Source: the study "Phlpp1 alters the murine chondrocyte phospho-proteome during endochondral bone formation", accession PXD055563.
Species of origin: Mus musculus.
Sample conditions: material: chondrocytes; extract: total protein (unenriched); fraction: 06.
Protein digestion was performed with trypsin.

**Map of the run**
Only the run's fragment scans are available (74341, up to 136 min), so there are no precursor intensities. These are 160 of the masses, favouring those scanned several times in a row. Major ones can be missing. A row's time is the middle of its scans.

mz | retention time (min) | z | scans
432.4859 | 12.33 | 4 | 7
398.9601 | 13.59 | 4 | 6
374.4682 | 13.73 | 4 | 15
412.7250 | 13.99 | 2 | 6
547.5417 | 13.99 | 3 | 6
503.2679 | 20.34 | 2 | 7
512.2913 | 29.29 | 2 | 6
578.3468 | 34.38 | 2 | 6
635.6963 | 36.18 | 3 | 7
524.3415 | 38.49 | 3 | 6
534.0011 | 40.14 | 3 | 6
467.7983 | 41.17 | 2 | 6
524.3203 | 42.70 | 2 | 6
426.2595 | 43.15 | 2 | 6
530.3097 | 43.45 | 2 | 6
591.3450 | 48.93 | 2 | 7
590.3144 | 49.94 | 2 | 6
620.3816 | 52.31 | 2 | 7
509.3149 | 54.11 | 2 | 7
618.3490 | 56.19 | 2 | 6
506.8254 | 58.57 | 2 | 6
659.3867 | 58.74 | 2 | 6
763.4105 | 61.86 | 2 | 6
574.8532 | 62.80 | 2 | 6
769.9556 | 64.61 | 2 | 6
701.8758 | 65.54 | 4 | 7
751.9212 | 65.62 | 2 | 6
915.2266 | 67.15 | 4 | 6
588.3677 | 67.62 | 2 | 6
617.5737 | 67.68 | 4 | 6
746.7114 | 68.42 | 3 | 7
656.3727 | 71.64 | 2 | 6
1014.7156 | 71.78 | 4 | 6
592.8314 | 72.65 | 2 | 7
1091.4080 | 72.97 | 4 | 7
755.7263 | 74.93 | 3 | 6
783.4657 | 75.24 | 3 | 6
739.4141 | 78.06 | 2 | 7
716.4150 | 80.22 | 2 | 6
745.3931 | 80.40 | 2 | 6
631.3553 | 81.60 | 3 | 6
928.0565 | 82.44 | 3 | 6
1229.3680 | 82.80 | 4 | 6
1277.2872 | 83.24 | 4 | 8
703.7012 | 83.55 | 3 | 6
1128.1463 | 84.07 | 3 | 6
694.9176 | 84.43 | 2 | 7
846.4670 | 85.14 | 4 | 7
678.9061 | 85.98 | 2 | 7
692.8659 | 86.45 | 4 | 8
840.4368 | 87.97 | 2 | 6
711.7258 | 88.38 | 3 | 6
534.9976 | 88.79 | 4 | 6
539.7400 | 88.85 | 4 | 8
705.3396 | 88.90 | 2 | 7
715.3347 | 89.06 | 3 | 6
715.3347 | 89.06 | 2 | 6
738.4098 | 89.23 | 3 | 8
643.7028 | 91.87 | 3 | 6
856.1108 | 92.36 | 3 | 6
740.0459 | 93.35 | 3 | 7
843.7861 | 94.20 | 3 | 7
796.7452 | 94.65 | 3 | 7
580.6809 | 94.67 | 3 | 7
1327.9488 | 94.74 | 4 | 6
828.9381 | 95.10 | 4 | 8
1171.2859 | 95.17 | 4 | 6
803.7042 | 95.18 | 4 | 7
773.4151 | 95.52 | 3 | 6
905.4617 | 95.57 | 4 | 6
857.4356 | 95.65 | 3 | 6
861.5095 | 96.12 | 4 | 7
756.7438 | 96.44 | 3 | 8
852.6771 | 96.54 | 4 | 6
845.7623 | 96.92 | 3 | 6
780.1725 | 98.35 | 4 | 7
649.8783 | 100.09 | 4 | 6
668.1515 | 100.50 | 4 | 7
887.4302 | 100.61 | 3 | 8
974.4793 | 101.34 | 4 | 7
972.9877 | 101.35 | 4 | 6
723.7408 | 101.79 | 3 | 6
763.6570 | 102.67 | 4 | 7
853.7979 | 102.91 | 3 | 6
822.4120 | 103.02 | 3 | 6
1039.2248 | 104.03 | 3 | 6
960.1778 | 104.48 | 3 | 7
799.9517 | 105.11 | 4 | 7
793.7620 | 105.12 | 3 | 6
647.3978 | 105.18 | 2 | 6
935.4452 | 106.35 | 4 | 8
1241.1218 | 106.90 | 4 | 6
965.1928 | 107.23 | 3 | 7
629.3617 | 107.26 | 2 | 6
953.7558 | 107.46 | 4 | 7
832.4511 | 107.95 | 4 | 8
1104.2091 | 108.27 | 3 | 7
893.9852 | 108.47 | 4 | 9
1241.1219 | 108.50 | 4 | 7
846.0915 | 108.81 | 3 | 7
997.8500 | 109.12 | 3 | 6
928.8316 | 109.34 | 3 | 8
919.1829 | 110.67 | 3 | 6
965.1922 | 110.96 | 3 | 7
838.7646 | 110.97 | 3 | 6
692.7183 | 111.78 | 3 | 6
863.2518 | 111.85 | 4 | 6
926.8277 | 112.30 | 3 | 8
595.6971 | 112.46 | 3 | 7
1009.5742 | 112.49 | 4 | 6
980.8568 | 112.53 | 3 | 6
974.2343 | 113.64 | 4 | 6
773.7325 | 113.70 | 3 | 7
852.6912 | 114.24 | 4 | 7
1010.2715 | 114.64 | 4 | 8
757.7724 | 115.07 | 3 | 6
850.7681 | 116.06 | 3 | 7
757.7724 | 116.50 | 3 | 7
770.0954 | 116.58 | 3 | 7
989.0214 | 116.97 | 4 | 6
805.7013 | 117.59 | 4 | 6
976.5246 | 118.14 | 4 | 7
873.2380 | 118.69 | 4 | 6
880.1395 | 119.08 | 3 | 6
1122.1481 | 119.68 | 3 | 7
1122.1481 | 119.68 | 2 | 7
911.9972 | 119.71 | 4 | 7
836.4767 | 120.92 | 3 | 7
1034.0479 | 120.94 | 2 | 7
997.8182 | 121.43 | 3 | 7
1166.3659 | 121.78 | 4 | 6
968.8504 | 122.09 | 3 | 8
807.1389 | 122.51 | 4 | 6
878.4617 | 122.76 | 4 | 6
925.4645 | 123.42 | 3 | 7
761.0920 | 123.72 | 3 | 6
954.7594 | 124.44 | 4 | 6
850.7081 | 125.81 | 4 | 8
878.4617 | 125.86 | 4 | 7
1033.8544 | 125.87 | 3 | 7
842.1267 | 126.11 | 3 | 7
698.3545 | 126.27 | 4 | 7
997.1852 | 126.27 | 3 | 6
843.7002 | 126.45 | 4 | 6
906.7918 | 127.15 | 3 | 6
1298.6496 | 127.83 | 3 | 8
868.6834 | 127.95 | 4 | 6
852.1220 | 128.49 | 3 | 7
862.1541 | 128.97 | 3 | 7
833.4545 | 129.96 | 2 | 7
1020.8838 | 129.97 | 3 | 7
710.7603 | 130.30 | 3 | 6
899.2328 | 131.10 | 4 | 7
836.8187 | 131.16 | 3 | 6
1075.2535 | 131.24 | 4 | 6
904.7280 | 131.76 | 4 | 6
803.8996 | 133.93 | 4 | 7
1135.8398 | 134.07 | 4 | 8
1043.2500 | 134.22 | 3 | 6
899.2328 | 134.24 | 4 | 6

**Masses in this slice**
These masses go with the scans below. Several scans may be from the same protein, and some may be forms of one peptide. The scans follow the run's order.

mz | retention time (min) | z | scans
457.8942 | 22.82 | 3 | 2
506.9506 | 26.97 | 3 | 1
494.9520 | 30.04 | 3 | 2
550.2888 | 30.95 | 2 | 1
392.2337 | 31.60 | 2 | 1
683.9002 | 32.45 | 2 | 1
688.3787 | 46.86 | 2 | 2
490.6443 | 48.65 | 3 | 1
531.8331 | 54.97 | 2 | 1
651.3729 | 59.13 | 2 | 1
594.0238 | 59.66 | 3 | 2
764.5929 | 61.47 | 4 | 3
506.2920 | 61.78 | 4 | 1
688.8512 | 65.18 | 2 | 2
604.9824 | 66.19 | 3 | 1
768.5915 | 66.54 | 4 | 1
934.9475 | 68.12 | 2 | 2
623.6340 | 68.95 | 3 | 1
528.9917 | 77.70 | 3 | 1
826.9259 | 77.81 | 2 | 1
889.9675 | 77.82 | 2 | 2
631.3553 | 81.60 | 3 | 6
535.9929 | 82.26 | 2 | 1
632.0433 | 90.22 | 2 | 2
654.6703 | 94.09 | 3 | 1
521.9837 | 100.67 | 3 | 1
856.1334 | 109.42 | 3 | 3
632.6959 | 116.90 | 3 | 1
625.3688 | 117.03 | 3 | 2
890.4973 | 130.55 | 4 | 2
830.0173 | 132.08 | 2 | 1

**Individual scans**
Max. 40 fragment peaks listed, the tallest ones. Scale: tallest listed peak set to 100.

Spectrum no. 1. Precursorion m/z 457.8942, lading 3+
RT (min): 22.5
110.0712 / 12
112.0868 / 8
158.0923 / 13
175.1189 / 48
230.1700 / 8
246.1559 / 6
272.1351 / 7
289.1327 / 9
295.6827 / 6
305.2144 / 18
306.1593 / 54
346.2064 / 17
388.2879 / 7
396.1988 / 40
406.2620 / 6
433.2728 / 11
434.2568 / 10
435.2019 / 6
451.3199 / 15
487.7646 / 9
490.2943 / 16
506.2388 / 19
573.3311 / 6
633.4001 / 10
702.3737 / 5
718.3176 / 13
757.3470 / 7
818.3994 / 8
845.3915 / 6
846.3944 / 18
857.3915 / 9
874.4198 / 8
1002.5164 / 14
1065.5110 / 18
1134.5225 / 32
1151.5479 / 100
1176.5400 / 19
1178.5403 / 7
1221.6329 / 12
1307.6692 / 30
Suggested sequence: [+304.2071]-EREM[+15.9949]AEMR
Match confidence: confident
Other candidates: none in contention
Protein: Prelamin-A/C (Lmna, P48678)
Fragment ions: 112.0868 is immonium R-NH3; 158.0923 is y1-NH3; 175.1189 is y1; 289.1327 is y2-NH3; 295.6827 is b2²⁺; 305.2144 is tag ion; 306.1593 is y2; 406.2620 is a1; 434.2568 is b1; 435.2019 is y3; 506.2388 is y4; 573.3311 is b2-NH3; 702.3737 is b3-NH3; 718.3176 is y6-CH4SO; 874.4198 is y7-CH4SO; 1002.5164 is b6-CH4SO

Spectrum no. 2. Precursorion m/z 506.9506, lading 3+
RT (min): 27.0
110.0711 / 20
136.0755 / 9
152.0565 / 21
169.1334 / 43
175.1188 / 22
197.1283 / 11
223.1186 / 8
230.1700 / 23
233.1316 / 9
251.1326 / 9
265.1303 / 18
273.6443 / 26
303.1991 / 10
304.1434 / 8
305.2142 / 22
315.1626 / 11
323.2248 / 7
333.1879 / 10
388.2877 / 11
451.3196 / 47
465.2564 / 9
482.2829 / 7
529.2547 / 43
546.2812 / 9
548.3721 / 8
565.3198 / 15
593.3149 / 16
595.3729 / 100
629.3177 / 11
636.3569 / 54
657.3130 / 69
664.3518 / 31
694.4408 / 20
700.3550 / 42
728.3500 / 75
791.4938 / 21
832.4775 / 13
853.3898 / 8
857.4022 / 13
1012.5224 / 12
Suggested sequence: M[+15.9949]RPQQAPVSGK[+304.2071]
Match confidence: confident
Other candidates: none in contention
Protein: Golgin subfamily A member 7 (Golga7, Q91W53)
Fragment ions: 169.1334 is internal PV-CO; 197.1283 is internal PV; 265.1303 is b4²⁺; 304.1434 is b2; 305.2142 is tag ion; 451.3196 is y1; 465.2564 is b4-CH4SO; 529.2547 is b4; 593.3149 is b5-CH4SO; 595.3729 is y3; 629.3177 is a5; 657.3130 is b5; 664.3518 is b6-CH4SO; 694.4408 is y4; 700.3550 is a6; 728.3500 is b6; 791.4938 is y5

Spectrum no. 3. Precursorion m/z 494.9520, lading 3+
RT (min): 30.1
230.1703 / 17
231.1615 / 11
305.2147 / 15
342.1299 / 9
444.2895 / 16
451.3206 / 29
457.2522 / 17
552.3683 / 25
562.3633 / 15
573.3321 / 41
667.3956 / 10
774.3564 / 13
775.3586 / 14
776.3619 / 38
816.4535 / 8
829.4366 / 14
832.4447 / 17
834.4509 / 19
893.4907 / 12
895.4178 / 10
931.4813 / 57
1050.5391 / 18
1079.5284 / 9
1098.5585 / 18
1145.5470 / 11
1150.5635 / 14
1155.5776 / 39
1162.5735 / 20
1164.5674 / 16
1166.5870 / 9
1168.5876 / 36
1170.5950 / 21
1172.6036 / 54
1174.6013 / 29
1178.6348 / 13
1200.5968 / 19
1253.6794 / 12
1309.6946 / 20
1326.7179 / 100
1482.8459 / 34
Suggested sequence: [+304.2071]-REPEDTK[+304.2071]
Match confidence: confident
Other candidates: none in contention
Protein: Peptidylprolyl isomerase domain and WD repeat-containing protein 1 (Ppwd1, Q8CEC6)
Fragment ions: 231.1615 is b1²⁺; 305.2147 is tag ion; 342.1299 is internal PED; 451.3206 is y1; 552.3683 is y2; 562.3633 is a2; 573.3321 is b2-NH3; 667.3956 is y3; 816.4535 is b4; 893.4907 is y5; 931.4813 is b5; 1482.8459 is precursor

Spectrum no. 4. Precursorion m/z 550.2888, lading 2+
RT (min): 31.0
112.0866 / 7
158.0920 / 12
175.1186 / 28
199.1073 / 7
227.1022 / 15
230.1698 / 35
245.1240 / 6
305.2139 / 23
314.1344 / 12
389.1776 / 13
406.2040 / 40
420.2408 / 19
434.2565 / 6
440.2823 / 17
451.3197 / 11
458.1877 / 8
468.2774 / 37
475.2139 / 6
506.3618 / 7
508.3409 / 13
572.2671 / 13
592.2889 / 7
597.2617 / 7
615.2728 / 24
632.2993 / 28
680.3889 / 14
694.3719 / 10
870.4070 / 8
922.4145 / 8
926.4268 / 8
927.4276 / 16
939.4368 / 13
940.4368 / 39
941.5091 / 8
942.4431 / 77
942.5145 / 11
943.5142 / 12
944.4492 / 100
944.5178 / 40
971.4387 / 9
Suggested sequence: [+304.2071]-YPESGSR
Match confidence: probable
Other candidates: none in contention
Protein: ATP-dependent RNA helicase DDX42 (Ddx42, Q810A7)
Fragment ions: 112.0866 is immonium R-NH3; 158.0920 is y1-NH3; 175.1186 is y1; 245.1240 is y2-NH3; 305.2139 is tag ion; 314.1344 is internal PES; 389.1776 is y4-NH3; 406.2040 is y4; 440.2823 is a1; 458.1877 is internal PESGS; 468.2774 is b1; 615.2728 is y6-NH3; 632.2993 is y6; 694.3719 is b3

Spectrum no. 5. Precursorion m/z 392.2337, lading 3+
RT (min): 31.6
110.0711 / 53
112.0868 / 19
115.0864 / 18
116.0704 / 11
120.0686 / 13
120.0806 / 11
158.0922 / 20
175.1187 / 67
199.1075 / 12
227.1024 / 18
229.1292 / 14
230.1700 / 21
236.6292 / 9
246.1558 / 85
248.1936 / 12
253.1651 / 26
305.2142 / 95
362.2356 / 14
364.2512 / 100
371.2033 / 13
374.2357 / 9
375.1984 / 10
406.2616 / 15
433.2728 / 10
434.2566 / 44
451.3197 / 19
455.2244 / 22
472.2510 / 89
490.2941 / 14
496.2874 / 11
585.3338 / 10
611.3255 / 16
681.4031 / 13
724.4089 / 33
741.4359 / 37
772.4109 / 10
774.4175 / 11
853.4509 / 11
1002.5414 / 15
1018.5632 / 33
Suggested sequence: [+304.2071]-ELRPEAR
Match confidence: confident
Other candidates: none in contention
Protein: PHD finger protein 23 (Phf23, Q8BSN5) (or a close relative)
Fragment ions: 112.0868 is immonium R-NH3; 158.0922 is y1-NH3; 175.1187 is y1; 199.1075 is internal PE-CO; 227.1024 is internal PE; 229.1292 is y2-NH3; 236.6292 is y4²⁺; 246.1558 is y2; 305.2142 is tag ion; 375.1984 is y3; 406.2616 is a1; 434.2566 is b1; 455.2244 is y4-NH3; 472.2510 is y4; 496.2874 is internal LRPE; 611.3255 is y5-NH3; 724.4089 is y6-NH3; 741.4359 is y6

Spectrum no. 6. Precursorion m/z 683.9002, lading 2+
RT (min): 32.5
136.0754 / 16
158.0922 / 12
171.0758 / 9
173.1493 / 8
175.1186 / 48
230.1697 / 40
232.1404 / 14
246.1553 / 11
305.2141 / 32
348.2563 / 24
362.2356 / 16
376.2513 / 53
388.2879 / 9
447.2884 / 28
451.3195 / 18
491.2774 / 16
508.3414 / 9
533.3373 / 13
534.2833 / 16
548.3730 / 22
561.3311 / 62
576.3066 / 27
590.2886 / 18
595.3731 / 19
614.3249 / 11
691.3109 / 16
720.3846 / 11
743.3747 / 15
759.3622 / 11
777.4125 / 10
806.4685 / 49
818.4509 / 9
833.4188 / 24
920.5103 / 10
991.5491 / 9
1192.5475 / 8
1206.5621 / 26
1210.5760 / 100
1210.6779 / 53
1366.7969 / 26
Suggested sequence: [+304.2071]-AANPNSGK[+304.2071]
Match confidence: confident
Other candidates: none in contention
Protein: Histone H1t (H1-6, Q07133)
Fragment ions: 305.2141 is tag ion; 348.2563 is a1; 376.2513 is b1; 447.2884 is b2; 451.3195 is y1; 508.3414 is y2; 533.3373 is a3; 561.3311 is b3; 595.3731 is y3; 806.4685 is y5; 920.5103 is y6; 991.5491 is y7; 1366.7969 is precursor

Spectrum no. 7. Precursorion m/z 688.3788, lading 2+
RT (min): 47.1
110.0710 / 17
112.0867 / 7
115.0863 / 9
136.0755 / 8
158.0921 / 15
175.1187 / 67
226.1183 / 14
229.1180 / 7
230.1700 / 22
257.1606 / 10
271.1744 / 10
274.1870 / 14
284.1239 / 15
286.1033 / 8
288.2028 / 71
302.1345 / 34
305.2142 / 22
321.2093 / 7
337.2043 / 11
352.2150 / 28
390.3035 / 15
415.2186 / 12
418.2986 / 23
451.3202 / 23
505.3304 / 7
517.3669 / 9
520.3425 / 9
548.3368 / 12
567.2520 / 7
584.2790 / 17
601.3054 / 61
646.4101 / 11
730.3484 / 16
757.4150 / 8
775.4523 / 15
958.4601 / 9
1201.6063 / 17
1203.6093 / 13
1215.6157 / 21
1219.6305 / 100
Suggested sequence: [+304.2071]-IVEEPQSNR
Match confidence: confident
Other candidates: none in contention
Protein: Serine/threonine-protein kinase OSR1 (Oxsr1, Q6P9R2)
Fragment ions: 112.0867 is immonium R-NH3; 158.0921 is y1-NH3; 175.1187 is y1; 305.2142 is tag ion; 390.3035 is a1; 418.2986 is b1; 517.3669 is b2; 584.2790 is y5-NH3; 601.3054 is y5; 646.4101 is b3; 730.3484 is y6; 775.4523 is b4; 958.4601 is y8

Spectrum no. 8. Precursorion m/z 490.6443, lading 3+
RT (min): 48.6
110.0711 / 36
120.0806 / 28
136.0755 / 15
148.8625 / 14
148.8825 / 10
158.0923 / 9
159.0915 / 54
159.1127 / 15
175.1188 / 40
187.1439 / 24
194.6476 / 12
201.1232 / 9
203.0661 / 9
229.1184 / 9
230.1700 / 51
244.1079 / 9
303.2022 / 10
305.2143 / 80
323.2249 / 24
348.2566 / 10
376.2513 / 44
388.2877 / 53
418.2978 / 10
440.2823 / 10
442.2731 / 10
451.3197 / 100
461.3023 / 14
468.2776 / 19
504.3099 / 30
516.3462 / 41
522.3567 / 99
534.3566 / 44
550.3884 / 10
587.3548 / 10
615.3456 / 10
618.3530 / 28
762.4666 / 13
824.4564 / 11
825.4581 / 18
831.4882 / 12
Suggested sequence: K[+304.2071]TLDSVAK[+304.2071]
Match confidence: probable
Other candidates: none in contention
Protein: Prelamin-A/C (Lmna, P48678)
Fragment ions: 305.2143 is tag ion; 451.3197 is y1; 516.3462 is b2-H2O; 522.3567 is y2; 534.3566 is b2; 762.4666 is b4; 831.4882 is b5-H2O

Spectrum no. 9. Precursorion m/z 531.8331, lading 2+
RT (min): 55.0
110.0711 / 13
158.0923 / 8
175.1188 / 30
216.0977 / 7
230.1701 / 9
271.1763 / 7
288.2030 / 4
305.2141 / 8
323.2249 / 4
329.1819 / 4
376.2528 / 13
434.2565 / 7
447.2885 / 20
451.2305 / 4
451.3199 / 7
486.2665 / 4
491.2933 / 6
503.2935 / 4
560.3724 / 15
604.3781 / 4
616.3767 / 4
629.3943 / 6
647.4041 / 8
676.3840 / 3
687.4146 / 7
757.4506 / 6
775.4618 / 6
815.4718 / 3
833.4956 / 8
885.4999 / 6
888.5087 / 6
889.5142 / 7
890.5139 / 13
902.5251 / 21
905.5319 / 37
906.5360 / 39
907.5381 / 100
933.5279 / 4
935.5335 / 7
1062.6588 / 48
Suggested sequence: [+304.2071]-AAISQLR
Match confidence: confident
Other candidates: none in contention
Protein: Serine/threonine-protein kinase OSR1 (Oxsr1, Q6P9R2)
Fragment ions: 158.0923 is y1-NH3; 175.1188 is y1; 271.1763 is y2-NH3; 288.2030 is y2; 305.2141 is tag ion; 329.1819 is internal ISQ; 376.2528 is b1; 447.2885 is b2; 486.2665 is y4-NH3; 503.2935 is y4; 560.3724 is b3; 616.3767 is y5; 629.3943 is b4-H2O; 647.4041 is b4; 687.4146 is y6; 757.4506 is b5-H2O; 775.4618 is b5; 1062.6588 is precursor

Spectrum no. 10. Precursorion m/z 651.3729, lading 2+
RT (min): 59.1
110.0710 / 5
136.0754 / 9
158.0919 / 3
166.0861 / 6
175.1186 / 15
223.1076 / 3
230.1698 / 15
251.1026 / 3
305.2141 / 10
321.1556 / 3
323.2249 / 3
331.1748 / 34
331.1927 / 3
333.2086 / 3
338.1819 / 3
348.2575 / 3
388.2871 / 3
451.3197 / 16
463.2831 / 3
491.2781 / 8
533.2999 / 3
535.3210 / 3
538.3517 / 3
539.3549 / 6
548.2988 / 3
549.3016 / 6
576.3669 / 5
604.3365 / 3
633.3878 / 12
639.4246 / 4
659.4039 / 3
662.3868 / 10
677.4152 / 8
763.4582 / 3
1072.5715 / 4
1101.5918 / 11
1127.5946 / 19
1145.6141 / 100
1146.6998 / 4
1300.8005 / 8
Suggested sequence: [+304.2071]-GTLTVTSYR
Match confidence: probable
Other candidates: none in contention
Protein: Phosphatidylinositol-3,5-bisphosphate 3-phosphatase MTMR2 (Mtmr2, Q9Z2D1)
Fragment ions: 136.0754 is immonium Y; 158.0919 is y1-NH3; 175.1186 is y1; 305.2141 is tag ion; 321.1556 is y2-NH3; 338.1819 is y2; 463.2831 is b2; 576.3669 is b3; 659.4039 is b4-H2O; 677.4152 is b4

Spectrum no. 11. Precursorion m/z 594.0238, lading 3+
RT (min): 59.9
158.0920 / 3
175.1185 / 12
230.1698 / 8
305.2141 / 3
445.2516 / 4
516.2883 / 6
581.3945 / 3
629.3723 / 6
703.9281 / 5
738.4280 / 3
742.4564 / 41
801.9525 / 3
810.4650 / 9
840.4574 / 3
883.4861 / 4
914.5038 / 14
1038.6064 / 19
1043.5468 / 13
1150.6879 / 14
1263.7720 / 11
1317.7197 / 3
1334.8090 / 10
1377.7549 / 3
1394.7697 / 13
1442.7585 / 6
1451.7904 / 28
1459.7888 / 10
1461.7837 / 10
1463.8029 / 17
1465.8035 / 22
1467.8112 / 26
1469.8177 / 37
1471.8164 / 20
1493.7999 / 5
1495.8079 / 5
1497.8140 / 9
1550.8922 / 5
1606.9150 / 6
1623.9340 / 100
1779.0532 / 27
Suggested sequence: [+304.2071]-K[+304.2071]EGDLLAAQAR
Match confidence: confident
Other candidates: none in contention
Protein: Prelamin-A/C (Lmna, P48678)
Fragment ions: 158.0920 is y1-NH3; 175.1185 is y1; 305.2141 is tag ion; 445.2516 is y4; 516.2883 is y5; 629.3723 is y6; 703.9281 is b8²⁺; 742.4564 is y7; 840.4574 is y8-NH3; 914.5038 is y9; 1038.6064 is b4; 1043.5468 is y10

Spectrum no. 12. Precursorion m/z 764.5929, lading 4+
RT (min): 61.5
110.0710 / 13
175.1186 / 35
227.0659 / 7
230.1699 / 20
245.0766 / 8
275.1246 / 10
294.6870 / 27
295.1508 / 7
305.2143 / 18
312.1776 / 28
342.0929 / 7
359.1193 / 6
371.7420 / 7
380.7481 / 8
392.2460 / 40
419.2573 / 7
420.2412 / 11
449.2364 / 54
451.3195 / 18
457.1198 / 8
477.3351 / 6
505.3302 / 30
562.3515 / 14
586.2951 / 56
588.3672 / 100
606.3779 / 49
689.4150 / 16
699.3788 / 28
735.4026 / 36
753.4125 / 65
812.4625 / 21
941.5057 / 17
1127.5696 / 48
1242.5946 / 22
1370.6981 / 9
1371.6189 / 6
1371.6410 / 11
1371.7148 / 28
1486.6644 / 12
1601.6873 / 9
Suggested sequence: [+304.2071]-SLTM[+15.9949]VEDNEDDDEDGEELLHHHR
Match confidence: confident
Other candidates: none in contention
Protein: Prelamin-A/C (Lmna, P48678)
Fragment ions: 110.0710 is immonium H; 175.1186 is y1; 227.0659 is internal ED-H2O; 245.0766 is internal ED; 275.1246 is internal HH; 295.1508 is y2-NH3; 305.2143 is tag ion; 312.1776 is y2; 359.1193 is internal EDN; 392.2460 is b1; 449.2364 is y3; 477.3351 is a2; 505.3302 is b2; 586.2951 is y4; 588.3672 is b3-H2O; 606.3779 is b3; 689.4150 is b4-CH4SO; 699.3788 is y5; 735.4026 is b4-H2O; 753.4125 is b4; 812.4625 is y6; 941.5057 is y7; 1127.5696 is y9; 1242.5946 is y10; 1371.6410 is y11; 1486.6644 is y12; 1601.6873 is y13

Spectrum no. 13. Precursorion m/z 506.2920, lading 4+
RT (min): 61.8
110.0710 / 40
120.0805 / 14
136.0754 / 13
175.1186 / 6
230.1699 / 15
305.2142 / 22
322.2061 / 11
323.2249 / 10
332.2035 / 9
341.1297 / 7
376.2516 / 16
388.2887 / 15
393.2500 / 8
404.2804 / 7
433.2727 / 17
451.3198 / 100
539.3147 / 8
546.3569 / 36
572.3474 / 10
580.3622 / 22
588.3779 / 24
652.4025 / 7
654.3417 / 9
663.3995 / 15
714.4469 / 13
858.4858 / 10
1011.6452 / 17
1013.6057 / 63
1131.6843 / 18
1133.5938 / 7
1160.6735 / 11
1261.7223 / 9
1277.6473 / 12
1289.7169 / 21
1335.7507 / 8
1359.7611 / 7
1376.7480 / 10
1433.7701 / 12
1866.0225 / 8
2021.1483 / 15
Suggested sequence: [+304.2071]-RQPVLDFESGHK[+304.2071] at M+1
Match confidence: confident
Other candidates: none in contention
Protein: DDB1- and CUL4-associated factor 8 (Dcaf8, Q8N7N5)
Fragment ions: 110.0710 is immonium H; 120.0805 is immonium F; 305.2142 is tag ion; 393.2500 is b4²⁺; 451.3198 is y1; 572.3474 is b2-NH3; 588.3779 is y2; 1013.6057 is b6; 1160.6735 is b7; 1261.7223 is a8; 1289.7169 is b8; 1376.7480 is b9; 1433.7701 is b10; 2021.1483 is precursor

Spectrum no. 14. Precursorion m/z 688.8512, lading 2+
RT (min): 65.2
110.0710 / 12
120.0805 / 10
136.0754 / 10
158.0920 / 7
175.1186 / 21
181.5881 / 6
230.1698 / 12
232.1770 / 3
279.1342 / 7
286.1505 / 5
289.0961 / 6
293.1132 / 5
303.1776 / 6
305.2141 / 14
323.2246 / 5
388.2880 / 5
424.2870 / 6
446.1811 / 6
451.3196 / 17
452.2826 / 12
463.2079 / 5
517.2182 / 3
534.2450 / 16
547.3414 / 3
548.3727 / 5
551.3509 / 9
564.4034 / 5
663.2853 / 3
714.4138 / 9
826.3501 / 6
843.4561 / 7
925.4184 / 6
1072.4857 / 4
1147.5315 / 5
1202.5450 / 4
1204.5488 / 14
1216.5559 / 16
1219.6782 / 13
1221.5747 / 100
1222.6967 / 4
Suggested sequence: [+304.2071]-FVYEAC[+57.0215]GAR
Match confidence: confident
Other candidates: none in contention
Protein: DDB1- and CUL4-associated factor 8 (Dcaf8, Q8N7N5)
Fragment ions: 120.0805 is immonium F; 136.0754 is immonium Y; 158.0920 is y1-NH3; 175.1186 is y1; 286.1505 is y3-NH3; 289.0961 is internal AC[+57.0215]G; 303.1776 is y3; 305.2141 is tag ion; 424.2870 is a1; 446.1811 is y4-NH3; 452.2826 is b1; 463.2079 is y4; 517.2182 is y5-NH3; 534.2450 is y5; 551.3509 is b2; 663.2853 is y6; 714.4138 is b3; 826.3501 is y7; 843.4561 is b4; 925.4184 is y8

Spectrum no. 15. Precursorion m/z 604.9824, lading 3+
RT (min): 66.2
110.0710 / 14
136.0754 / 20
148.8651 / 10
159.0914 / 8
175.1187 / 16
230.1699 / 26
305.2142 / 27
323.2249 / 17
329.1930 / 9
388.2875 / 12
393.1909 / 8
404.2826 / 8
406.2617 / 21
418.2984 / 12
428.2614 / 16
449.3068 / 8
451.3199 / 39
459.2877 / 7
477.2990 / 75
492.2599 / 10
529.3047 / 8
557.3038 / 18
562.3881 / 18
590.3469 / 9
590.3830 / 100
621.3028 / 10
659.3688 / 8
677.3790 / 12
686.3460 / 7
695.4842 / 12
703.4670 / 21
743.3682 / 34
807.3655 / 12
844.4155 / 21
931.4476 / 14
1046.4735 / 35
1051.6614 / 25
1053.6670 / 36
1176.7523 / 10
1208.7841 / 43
Suggested sequence: [+304.2071]-TALIN[+0.9840]STGEEVAM[+15.9949]R
Match confidence: probable
Other candidates: none in contention
Protein: Prelamin-A/C (Lmna, P48678)
Fragment ions: 175.1187 is y1; 305.2142 is tag ion; 329.1930 is y3-CH4SO; 393.1909 is y3; 406.2617 is b1; 428.2614 is y4-CH4SO; 449.3068 is a2; 459.2877 is b2-H2O; 477.2990 is b2; 492.2599 is y4; 557.3038 is y5-CH4SO; 562.3881 is a3; 590.3830 is b3; 621.3028 is y5; 686.3460 is y6-CH4SO; 703.4670 is b4; 743.3682 is y7-CH4SO; 807.3655 is y7; 844.4155 is y8-CH4SO; 931.4476 is y9-CH4SO; 1046.4735 is y10-CH4SO

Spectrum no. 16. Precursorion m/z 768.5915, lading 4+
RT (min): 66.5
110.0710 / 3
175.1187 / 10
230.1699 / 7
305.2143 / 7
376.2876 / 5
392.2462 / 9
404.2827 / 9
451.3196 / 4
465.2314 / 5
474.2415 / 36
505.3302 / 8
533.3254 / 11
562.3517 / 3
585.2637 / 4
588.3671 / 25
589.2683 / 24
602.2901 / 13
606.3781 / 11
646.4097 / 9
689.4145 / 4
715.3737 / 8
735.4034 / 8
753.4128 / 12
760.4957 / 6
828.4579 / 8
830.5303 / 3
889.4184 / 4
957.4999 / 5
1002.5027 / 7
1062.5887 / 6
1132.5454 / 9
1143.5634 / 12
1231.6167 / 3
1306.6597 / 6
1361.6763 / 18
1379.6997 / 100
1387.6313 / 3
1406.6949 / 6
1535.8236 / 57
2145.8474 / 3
Suggested sequence: [+304.2071]-SLTM[+15.9949]VEDNEDDDEDGEELLHH[+15.9949]HR
Match confidence: possible
Other candidates: [+304.2071]-SLTM[+15.9949]VEDNEDDDEDGEELLHHH[+15.9949]R (unlikely)
The doubt is over which residue is modified.
Protein: Prelamin-A/C (Lmna, P48678), if the peptide is right
Fragment ions, assuming the first: 110.0710 is immonium H; 175.1187 is y1; 305.2143 is tag ion; 392.2462 is b1; 465.2314 is y3; 505.3302 is b2; 585.2637 is y4-NH3; 588.3671 is b3-H2O; 602.2901 is y4; 606.3781 is b3; 689.4145 is b4-CH4SO; 715.3737 is y5; 735.4034 is b4-H2O; 753.4128 is b4; 828.4579 is y6; 957.4999 is y7; 1143.5634 is y9; 1387.6313 is y11

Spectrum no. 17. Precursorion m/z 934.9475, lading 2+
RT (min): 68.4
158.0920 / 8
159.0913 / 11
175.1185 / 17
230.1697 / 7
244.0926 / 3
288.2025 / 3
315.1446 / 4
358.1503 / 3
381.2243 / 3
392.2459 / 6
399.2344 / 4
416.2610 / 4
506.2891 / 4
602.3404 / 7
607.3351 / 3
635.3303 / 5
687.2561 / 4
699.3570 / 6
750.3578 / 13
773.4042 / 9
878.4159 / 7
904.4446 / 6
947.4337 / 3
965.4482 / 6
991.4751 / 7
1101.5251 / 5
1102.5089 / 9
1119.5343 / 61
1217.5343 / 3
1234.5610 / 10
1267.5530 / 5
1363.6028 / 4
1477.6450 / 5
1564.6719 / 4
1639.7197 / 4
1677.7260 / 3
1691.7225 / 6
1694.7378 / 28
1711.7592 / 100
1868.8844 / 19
Suggested sequence: [+304.2071]-SNEDQSMGNWQIR
Match confidence: confident
Other candidates: none in contention
Protein: Prelamin-A/C (Lmna, P48678)
Fragment ions: 158.0920 is y1-NH3; 159.0913 is immonium W; 175.1185 is y1; 244.0926 is internal NE; 288.2025 is y2; 315.1446 is internal WQ; 358.1503 is internal GNW; 392.2459 is b1; 399.2344 is y3-NH3; 416.2610 is y3; 506.2891 is b2; 602.3404 is y4; 607.3351 is a3; 635.3303 is b3; 699.3570 is y5-NH3; 750.3578 is b4; 773.4042 is y6; 878.4159 is b5; 904.4446 is y7; 947.4337 is b6-H2O; 965.4482 is b6; 991.4751 is y8; 1101.5251 is y9-H2O; 1102.5089 is y9-NH3; 1119.5343 is y9; 1217.5343 is y10-NH3; 1234.5610 is y10; 1267.5530 is b9; 1363.6028 is y11; 1477.6450 is y12; 1564.6719 is b11-NH3; 1868.8844 is precursor

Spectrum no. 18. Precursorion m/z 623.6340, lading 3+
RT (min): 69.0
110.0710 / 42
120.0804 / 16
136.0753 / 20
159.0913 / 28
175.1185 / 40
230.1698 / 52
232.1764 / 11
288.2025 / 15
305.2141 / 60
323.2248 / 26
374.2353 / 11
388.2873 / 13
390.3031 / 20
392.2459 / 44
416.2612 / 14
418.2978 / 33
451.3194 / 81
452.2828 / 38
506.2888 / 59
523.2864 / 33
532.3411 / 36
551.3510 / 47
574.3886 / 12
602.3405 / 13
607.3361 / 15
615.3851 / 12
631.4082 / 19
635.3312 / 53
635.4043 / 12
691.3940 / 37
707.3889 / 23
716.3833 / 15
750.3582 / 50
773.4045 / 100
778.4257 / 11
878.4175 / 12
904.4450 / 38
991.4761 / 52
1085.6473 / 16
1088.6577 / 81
The same neutral mass as scan 17, at another charge. Recurring here: that scan's b5, y1, y2, y3, y4, y6, y7 and y8.
Suggested sequence: [+304.2071]-SNEDQSMGNWQIR
Match confidence: confident
Other candidates: none in contention
Protein: Prelamin-A/C (Lmna, P48678)
Fragment ions: 159.0913 is immonium W; 175.1185 is y1; 288.2025 is y2; 305.2141 is tag ion; 392.2459 is b1; 416.2612 is y3; 506.2888 is b2; 602.3405 is y4; 607.3361 is a3; 635.3312 is b3; 716.3833 is y5; 750.3582 is b4; 773.4045 is y6; 878.4175 is b5; 904.4450 is y7; 991.4761 is y8

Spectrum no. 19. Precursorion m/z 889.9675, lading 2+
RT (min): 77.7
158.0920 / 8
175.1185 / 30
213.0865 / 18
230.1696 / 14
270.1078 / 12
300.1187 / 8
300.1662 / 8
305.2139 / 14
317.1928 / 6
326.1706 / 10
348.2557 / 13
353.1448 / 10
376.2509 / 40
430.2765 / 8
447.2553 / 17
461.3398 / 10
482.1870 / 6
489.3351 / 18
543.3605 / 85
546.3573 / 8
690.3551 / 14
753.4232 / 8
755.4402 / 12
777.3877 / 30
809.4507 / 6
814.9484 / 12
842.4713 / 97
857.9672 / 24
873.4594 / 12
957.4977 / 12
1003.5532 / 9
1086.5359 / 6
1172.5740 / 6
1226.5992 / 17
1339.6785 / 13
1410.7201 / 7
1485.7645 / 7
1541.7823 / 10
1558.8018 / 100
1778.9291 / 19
Suggested sequence: [+304.2071]-AIGM[+15.9949]EDSPDLLAAR
Match confidence: confident
Other candidates: none in contention
Protein: Asparagine synthetase [glutamine-hydrolyzing] (Asns, Q61024)
Fragment ions: 158.0920 is y1-NH3; 175.1185 is y1; 213.0865 is internal PD; 300.1187 is internal DSP; 300.1662 is y3-NH3; 305.2139 is tag ion; 317.1928 is y3; 326.1706 is internal PDL; 348.2557 is a1; 376.2509 is b1; 430.2765 is y4; 461.3398 is a2; 489.3351 is b2; 543.3605 is y5; 546.3573 is b3; 755.4402 is y7; 842.4713 is y8; 857.9672 is precursor-CH4SO²⁺; 873.4594 is b6-CH4SO; 957.4977 is y9; 1086.5359 is y10; 1172.5740 is b9-CH4SO; 1226.5992 is y12-CH4SO; 1339.6785 is y13-CH4SO; 1778.9291 is precursor

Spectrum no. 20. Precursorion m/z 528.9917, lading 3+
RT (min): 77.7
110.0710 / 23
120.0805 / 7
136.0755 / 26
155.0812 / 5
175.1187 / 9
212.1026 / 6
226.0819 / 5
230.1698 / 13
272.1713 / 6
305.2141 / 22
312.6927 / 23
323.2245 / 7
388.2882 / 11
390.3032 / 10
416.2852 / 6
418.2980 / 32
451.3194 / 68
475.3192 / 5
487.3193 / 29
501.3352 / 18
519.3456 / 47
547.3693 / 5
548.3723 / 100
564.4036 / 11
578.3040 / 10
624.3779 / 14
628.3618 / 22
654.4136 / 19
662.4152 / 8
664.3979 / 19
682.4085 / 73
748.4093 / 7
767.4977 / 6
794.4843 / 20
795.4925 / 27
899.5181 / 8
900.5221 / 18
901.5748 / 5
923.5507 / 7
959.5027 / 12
Suggested sequence: [+304.2071]-ITYLQNPK[+304.2071]
Match confidence: confident
Other candidates: none in contention
Protein: Alpha-(1,6)-fucosyltransferase (Fut8, Q9WTS2)
Fragment ions: 136.0755 is immonium Y; 212.1026 is internal NP; 305.2141 is tag ion; 390.3032 is a1; 418.2980 is b1; 451.3194 is y1; 501.3352 is b2-H2O; 519.3456 is b2; 548.3723 is y2; 654.4136 is a3; 662.4152 is y3; 664.3979 is b3-H2O; 682.4085 is b3; 767.4977 is a4; 795.4925 is b4; 923.5507 is b5

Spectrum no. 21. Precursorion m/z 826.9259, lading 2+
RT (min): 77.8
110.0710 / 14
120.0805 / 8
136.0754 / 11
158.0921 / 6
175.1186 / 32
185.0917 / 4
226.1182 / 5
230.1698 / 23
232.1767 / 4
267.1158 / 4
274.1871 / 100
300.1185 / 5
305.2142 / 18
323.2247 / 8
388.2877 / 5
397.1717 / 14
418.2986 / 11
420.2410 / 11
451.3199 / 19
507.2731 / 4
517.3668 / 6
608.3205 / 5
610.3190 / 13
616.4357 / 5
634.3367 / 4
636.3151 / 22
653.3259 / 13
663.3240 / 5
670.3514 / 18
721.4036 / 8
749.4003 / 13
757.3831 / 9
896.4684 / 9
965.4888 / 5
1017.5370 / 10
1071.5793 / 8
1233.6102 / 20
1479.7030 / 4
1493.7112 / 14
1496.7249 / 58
Suggested sequence: [+304.2071]-DSELFSPPSDVR
Match confidence: confident
Other candidates: none in contention
Protein: tRNA (guanine(37)-N(1))-methyltransferase (Trmt5, Q9D0C4)
Fragment ions: 120.0805 is immonium F; 158.0921 is y1-NH3; 175.1186 is y1; 185.0917 is internal SP; 274.1871 is y2; 300.1185 is internal PSD; 305.2142 is tag ion; 397.1717 is internal PPSD; 420.2410 is b1; 507.2731 is b2; 608.3205 is a3; 636.3151 is b3; 653.3259 is y6-NH3; 670.3514 is y6; 721.4036 is a4; 749.4003 is b4; 757.3831 is y7; 896.4684 is b5; 965.4888 is b6-H2O; 1017.5370 is y9; 1233.6102 is y11

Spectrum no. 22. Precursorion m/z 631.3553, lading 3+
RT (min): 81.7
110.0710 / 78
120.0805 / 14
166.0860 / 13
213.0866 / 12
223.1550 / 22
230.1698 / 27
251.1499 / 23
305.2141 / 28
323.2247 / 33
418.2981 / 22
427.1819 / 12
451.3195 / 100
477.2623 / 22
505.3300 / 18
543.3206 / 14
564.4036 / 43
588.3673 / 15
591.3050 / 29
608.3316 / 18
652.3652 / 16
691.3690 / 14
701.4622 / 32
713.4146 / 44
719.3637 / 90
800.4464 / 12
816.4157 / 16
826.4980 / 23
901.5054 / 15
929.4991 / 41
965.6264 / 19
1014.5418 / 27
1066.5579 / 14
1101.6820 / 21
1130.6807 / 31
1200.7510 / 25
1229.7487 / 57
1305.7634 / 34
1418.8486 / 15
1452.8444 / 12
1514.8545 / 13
Suggested sequence: [+304.2071]-GDNQPLHIFDK[+304.2071]
Match confidence: confident
Other candidates: none in contention
Protein: Peptidylprolyl isomerase domain and WD repeat-containing protein 1 (Ppwd1, Q8CEC6)
Fragment ions: 110.0710 is immonium H; 120.0805 is immonium F; 223.1550 is internal LH-CO; 251.1499 is internal LH; 305.2141 is tag ion; 451.3195 is y1; 477.2623 is b2; 591.3050 is b3; 691.3690 is a4; 713.4146 is y3; 719.3637 is b4; 816.4157 is b5; 826.4980 is y4; 901.5054 is a6; 929.4991 is b6; 1066.5579 is b7

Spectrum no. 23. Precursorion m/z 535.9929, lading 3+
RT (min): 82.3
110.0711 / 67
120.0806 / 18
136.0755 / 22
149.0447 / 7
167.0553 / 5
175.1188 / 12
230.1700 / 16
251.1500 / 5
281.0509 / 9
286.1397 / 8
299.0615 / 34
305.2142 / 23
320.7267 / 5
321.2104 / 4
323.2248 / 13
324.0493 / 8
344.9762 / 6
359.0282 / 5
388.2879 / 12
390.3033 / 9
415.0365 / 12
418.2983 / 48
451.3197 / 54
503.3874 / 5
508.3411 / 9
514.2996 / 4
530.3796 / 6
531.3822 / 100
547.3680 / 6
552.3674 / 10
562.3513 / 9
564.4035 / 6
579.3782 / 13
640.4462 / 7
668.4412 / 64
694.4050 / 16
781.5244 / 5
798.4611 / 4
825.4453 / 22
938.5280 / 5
Suggested sequence: [+304.2071]-LIHIMDQK[+304.2071]
Match confidence: confident
Other candidates: none in contention
Protein: ATP-dependent RNA helicase DDX42 (Ddx42, Q810A7)
Fragment ions: 110.0711 is immonium H; 251.1500 is internal IH; 305.2142 is tag ion; 390.3033 is a1; 418.2983 is b1; 451.3197 is y1; 503.3874 is a2; 514.2996 is b6²⁺; 531.3822 is b2; 562.3513 is y2-NH3; 579.3782 is y2; 640.4462 is a3; 668.4412 is b3; 694.4050 is y3; 781.5244 is b4; 825.4453 is y4; 938.5280 is y5

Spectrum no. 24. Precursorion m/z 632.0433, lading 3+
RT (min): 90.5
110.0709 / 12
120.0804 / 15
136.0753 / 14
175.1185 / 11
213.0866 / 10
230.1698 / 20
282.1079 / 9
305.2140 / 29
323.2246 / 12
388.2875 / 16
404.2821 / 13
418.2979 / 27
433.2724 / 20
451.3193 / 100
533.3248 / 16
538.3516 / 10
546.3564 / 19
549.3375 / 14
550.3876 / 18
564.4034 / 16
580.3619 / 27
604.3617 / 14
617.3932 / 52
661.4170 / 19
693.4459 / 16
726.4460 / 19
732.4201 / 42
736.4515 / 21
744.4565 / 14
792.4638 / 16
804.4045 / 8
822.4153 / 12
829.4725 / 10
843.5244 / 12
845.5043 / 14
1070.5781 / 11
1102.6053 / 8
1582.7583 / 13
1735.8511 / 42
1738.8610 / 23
Suggested sequence: [+304.2071]-LQAPDSATLLEK[+304.2071]
Match confidence: confident
Other candidates: none in contention
Protein: PHD finger protein 23 (Phf23, Q8BSN5)
Fragment ions: 305.2140 is tag ion; 418.2979 is b1; 451.3193 is y1; 533.3248 is y7²⁺; 546.3564 is b2; 580.3619 is y2; 617.3932 is b3; 693.4459 is y3; 829.4725 is b5; 1070.5781 is b8-H2O

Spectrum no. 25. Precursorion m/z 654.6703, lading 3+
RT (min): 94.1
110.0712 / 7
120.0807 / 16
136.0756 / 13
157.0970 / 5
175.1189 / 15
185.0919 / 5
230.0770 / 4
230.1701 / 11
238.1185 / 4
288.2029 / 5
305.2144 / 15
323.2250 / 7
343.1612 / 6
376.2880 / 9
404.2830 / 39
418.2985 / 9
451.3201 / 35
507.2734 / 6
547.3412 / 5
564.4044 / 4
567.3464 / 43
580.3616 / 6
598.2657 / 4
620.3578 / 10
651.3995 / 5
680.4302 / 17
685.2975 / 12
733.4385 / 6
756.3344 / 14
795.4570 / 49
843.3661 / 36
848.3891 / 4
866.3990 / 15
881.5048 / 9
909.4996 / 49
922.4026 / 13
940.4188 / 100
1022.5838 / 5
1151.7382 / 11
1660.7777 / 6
Suggested sequence: [+304.2071]-VYLDNLPSASMYER
Match confidence: confident
Other candidates: none in contention
Protein: Peptidylprolyl isomerase domain and WD repeat-containing protein 1 (Ppwd1, Q8CEC6)
Fragment ions: 136.0756 is immonium Y; 157.0970 is internal PS-CO; 175.1189 is y1; 185.0919 is internal PS; 230.0770 is internal DN; 305.2144 is tag ion; 343.1612 is internal LDN; 376.2880 is a1; 404.2830 is b1; 567.3464 is b2; 598.2657 is y4; 680.4302 is b3; 685.2975 is y5; 756.3344 is y6; 795.4570 is b4; 843.3661 is y7; 881.5048 is a5; 909.4996 is b5; 922.4026 is y8-H2O; 940.4188 is y8; 1022.5838 is b6

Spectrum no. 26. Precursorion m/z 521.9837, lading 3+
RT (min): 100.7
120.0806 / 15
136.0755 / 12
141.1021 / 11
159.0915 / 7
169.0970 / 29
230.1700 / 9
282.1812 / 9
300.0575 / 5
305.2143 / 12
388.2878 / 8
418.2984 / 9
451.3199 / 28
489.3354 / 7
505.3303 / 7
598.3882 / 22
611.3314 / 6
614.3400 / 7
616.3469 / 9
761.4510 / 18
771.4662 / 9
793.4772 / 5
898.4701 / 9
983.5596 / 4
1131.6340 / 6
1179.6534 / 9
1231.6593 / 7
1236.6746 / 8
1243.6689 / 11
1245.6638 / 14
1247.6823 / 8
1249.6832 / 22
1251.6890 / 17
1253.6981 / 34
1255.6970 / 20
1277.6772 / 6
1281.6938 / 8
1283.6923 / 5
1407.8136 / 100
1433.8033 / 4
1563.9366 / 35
Suggested sequence: unidentified

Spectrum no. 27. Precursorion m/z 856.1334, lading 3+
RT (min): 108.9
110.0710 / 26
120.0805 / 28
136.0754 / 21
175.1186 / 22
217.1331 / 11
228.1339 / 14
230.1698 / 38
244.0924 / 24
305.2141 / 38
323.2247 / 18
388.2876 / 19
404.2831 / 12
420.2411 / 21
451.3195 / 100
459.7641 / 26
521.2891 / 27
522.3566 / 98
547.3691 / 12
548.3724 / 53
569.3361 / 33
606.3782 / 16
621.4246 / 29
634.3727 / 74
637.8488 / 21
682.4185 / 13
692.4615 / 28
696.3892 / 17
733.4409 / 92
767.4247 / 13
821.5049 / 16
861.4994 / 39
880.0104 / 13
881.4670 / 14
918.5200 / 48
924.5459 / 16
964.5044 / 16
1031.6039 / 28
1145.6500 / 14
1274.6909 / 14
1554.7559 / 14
Suggested sequence: [+304.2071]-DTLVQGLNEAGDDLEAVAK[+304.2071]
Match confidence: confident
Other candidates: none in contention
Protein: eIF5-mimic protein 1 (Bzw2, Q91VK1)
Fragment ions: 228.1339 is internal VQ; 244.0924 is internal NE; 305.2141 is tag ion; 420.2411 is b1; 451.3195 is y1; 521.2891 is b2; 522.3566 is y2; 606.3782 is a3; 621.4246 is y3; 634.3727 is b3; 637.8488 is y10-H2O²⁺; 692.4615 is y4; 733.4409 is b4; 821.5049 is y5; 861.4994 is b5; 918.5200 is b6; 1031.6039 is b7; 1145.6500 is b8; 1274.6909 is b9

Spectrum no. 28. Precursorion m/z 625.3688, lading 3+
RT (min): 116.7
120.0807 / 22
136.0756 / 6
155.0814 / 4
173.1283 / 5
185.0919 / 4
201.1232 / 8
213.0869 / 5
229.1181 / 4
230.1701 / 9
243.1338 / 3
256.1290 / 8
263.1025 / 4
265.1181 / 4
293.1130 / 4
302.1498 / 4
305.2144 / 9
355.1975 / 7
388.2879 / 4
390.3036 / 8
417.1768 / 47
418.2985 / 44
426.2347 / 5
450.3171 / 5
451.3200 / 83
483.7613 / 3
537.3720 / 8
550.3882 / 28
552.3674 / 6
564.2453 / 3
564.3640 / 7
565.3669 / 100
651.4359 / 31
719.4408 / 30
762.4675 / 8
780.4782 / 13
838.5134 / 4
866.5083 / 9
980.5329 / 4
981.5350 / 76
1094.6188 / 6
Suggested sequence: [+304.2071]-LFPGFDLETVK[+304.2071]
Match confidence: confident
Other candidates: none in contention
Protein: Asparagine synthetase [glutamine-hydrolyzing] (Asns, Q61024)
Fragment ions: 120.0807 is immonium F; 155.0814 is internal PG; 173.1283 is internal TV-CO; 201.1232 is internal TV; 229.1181 is internal DL; 243.1338 is internal LE; 263.1025 is internal FD; 302.1498 is internal FPG; 305.2144 is tag ion; 390.3036 is a1; 417.1768 is internal PGFD; 418.2985 is b1; 451.3200 is y1; 537.3720 is a2; 550.3882 is y2; 565.3669 is b2; 651.4359 is y3; 719.4408 is b4; 762.4675 is y4-H2O; 780.4782 is y4; 838.5134 is a5; 866.5083 is b5; 981.5350 is b6; 1094.6188 is b7

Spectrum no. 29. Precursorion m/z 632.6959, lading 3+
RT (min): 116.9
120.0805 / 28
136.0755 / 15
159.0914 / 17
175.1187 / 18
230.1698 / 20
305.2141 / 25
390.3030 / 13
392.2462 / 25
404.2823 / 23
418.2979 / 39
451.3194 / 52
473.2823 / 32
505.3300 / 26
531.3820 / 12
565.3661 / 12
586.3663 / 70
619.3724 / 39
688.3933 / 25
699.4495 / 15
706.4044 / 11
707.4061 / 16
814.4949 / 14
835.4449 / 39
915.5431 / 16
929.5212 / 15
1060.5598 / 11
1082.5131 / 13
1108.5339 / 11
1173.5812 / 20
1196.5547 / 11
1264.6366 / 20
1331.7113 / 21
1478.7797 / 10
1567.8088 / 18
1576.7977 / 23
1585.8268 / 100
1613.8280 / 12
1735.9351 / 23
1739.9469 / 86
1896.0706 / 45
Suggested sequence: [+304.2071]-LFPGFDLETVK[+304.2071] + a sodium ion in place of a proton (+21.982 Da) (site open)
Match confidence: possible
Other candidates: none in contention
Protein: Asparagine synthetase [glutamine-hydrolyzing] (Asns, Q61024), if the peptide is right
Fragment ions: 120.0805 is immonium F; 305.2141 is tag ion; 390.3030 is a1; 418.2979 is b1; 451.3194 is y1; 565.3661 is b2; 915.5431 is y5; 1331.7113 is y9; 1478.7797 is y10; 1896.0706 is precursor

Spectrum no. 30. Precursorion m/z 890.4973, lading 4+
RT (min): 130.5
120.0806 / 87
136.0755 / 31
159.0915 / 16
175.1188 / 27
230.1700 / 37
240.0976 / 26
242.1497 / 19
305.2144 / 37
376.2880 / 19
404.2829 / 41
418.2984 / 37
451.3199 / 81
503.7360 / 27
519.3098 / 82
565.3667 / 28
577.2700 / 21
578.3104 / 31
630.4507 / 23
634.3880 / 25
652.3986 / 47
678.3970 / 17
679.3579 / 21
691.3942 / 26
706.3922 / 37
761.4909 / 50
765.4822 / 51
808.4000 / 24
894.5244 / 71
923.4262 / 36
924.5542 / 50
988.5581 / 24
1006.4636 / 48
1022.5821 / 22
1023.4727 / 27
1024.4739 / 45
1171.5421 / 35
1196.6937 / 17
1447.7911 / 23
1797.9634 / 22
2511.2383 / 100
Suggested sequence: [+304.2071]-LFSLEQQASILQVLNTASDK[+304.2071]ELEAFR
Match confidence: probable
Other candidates: none in contention
Protein: Transcription elongation factor, mitochondrial (Tefm, Q5SSK3)
Fragment ions: 120.0806 is immonium F; 175.1188 is y1; 305.2144 is tag ion; 418.2984 is b1; 565.3667 is b2; 634.3880 is b3-H2O; 652.3986 is b3; 765.4822 is b4; 894.5244 is b5; 1022.5821 is b6; 1196.6937 is y7; 1797.9634 is y13

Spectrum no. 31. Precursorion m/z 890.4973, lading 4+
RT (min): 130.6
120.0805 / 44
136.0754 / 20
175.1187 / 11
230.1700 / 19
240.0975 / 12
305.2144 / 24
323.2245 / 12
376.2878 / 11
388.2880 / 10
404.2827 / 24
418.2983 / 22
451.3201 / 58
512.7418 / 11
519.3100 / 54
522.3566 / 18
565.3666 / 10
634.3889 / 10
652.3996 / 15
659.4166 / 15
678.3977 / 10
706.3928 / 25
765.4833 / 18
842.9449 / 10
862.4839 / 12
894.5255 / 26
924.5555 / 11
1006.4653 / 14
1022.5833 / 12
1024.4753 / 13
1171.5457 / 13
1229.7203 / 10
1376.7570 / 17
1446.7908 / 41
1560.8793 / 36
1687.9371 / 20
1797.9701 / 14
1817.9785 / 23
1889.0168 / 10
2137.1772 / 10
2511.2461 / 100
The same precursor as scan 30 and at about the same time. Recurring here: scan 30's b1, b2, b3, b4, b5, b6, y1 and y13.
Suggested sequence: [+304.2071]-LFSLEQQASILQVLNTASDK[+304.2071]ELEAFR
Match confidence: probable
Other candidates: none in contention
Protein: Transcription elongation factor, mitochondrial (Tefm, Q5SSK3)
Fragment ions: 120.0805 is immonium F; 175.1187 is y1; 305.2144 is tag ion; 418.2983 is b1; 565.3666 is b2; 634.3889 is b3-H2O; 652.3996 is b3; 765.4833 is b4; 842.9449 is y12²⁺; 894.5255 is b5; 1022.5833 is b6; 1797.9701 is y13

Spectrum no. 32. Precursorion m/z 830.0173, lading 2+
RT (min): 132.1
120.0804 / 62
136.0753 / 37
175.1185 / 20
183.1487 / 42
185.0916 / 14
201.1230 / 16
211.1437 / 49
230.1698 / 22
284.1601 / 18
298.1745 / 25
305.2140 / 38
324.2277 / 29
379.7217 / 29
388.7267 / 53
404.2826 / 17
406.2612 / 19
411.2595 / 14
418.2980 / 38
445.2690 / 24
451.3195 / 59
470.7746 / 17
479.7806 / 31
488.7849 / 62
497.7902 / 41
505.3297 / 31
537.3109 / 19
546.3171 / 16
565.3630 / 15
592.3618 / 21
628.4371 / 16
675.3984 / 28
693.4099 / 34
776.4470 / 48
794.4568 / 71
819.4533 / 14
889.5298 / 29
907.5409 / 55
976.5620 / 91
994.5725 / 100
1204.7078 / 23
Suggested sequence: [+304.2071]-TVSTTISPLLLIP
Match confidence: confident
Other candidates: none in contention
Protein: Arachidonate 5-lipoxygenase-activating protein (Alox5ap, P30355)
Fragment ions: 211.1437 is y2-H2O; 298.1745 is internal ISP; 305.2140 is tag ion; 324.2277 is y3-H2O; 406.2612 is b1; 411.2595 is internal ISPL; 505.3297 is b2; 592.3618 is b3; 675.3984 is b4-H2O; 693.4099 is b4; 776.4470 is b5-H2O; 794.4568 is b5; 889.5298 is b6-H2O; 907.5409 is b6; 976.5620 is b7-H2O; 994.5725 is b7; 1204.7078 is b9

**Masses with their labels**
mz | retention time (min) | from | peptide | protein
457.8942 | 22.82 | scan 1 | [+304.2071]-EREM[+15.9949]AEMR | Lmna
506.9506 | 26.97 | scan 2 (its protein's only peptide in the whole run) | M[+15.9949]RPQQAPVSGK[+304.2071] | Golga7 (rests on one peptide)
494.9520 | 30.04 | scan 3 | [+304.2071]-REPEDTK[+304.2071] | Ppwd1
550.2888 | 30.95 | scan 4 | [+304.2071]-YPESGSR | Ddx42
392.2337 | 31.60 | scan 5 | [+304.2071]-ELRPEAR | Phf23 (or a close relative)
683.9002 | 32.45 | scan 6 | [+304.2071]-AANPNSGK[+304.2071] | H1-6
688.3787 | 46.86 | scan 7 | [+304.2071]-IVEEPQSNR | Oxsr1
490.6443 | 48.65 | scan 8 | K[+304.2071]TLDSVAK[+304.2071] | Lmna
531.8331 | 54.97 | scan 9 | [+304.2071]-AAISQLR | Oxsr1
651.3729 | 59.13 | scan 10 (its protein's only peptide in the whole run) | [+304.2071]-GTLTVTSYR | Mtmr2 (rests on one peptide)
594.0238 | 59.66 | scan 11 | [+304.2071]-K[+304.2071]EGDLLAAQAR | Lmna
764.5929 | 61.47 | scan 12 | [+304.2071]-SLTM[+15.9949]VEDNEDDDEDGEELLHHHR | Lmna
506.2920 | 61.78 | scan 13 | [+304.2071]-RQPVLDFESGHK[+304.2071] at M+1 | Dcaf8
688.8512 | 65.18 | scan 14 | [+304.2071]-FVYEAC[+57.0215]GAR | Dcaf8
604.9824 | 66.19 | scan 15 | [+304.2071]-TALIN[+0.9840]STGEEVAM[+15.9949]R | Lmna
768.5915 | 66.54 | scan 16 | [+304.2071]-SLTM[+15.9949]VEDNEDDDEDGEELLHH[+15.9949]HR (only a guess) | Lmna, if the peptide is right
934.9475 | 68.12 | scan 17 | [+304.2071]-SNEDQSMGNWQIR | Lmna
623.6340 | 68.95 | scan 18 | [+304.2071]-SNEDQSMGNWQIR | Lmna
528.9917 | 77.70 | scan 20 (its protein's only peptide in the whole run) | [+304.2071]-ITYLQNPK[+304.2071] | Fut8 (rests on one peptide)
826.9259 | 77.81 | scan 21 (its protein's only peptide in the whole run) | [+304.2071]-DSELFSPPSDVR | Trmt5 (rests on one peptide)
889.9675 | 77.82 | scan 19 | [+304.2071]-AIGM[+15.9949]EDSPDLLAAR | Asns
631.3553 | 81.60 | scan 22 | [+304.2071]-GDNQPLHIFDK[+304.2071] | Ppwd1
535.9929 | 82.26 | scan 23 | [+304.2071]-LIHIMDQK[+304.2071] | Ddx42
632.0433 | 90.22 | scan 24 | [+304.2071]-LQAPDSATLLEK[+304.2071] | Phf23
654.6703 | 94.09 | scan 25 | [+304.2071]-VYLDNLPSASMYER | Ppwd1
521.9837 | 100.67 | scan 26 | no label | -
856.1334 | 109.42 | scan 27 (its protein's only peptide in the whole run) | [+304.2071]-DTLVQGLNEAGDDLEAVAK[+304.2071] | Bzw2 (rests on one peptide)
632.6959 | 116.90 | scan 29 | [+304.2071]-LFPGFDLETVK[+304.2071] with a sodium ion in place of a proton (+21.982 Da); the site is not settled (only a guess) | Asns, if the peptide is right
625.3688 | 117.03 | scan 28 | [+304.2071]-LFPGFDLETVK[+304.2071] | Asns
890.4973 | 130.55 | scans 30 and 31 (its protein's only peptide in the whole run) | [+304.2071]-LFSLEQQASILQVLNTASDK[+304.2071]ELEAFR | Tefm (rests on one peptide)
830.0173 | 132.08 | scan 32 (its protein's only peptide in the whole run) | [+304.2071]-TVSTTISPLLLIP | Alox5ap (rests on one peptide)

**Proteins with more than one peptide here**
- Scans 1, 8, 11, 12, 15, 17 and 18: 6 peptides of Prelamin-A/C (Lmna, P48678). These scans cover residues 90-97, 123-133, 342-349, 458-470, 528-541 and 546-568 of its 665 residues. Scan 16 may belong here too.
- Scans 3, 22 and 25: 3 peptides of Peptidylprolyl isomerase domain and WD repeat-containing protein 1 (Ppwd1, Q8CEC6). These scans cover residues 72-85, 210-220 and 454-460 of its 646 residues.
- Scans 4 and 23: 2 peptides of ATP-dependent RNA helicase DDX42 (Ddx42, Q810A7). These scans cover residues 312-319 and 841-847 of its 929 residues.
- Scans 5 and 24: 2 peptides of PHD finger protein 23 (Phf23, Q8BSN5). These scans cover residues 119-130 and 384-390 of its 401 residues. 1 of the peptides could also come from a close relative.
- Scans 7 and 9: 2 peptides of Serine/threonine-protein kinase OSR1 (Oxsr1, Q6P9R2). These scans cover residues 352-358 and 489-497 of its 527 residues.
- Scans 13 and 14: 2 peptides of DDB1- and CUL4-associated factor 8 (Dcaf8, Q8N7N5). These scans cover residues 163-171 and 219-230 of its 591 residues.
- Scans 19 and 28: 2 peptides of Asparagine synthetase [glutamine-hydrolyzing] (Asns, Q61024). These scans cover residues 222-232 and 287-300 of its 561 residues. Scan 29 may belong here too.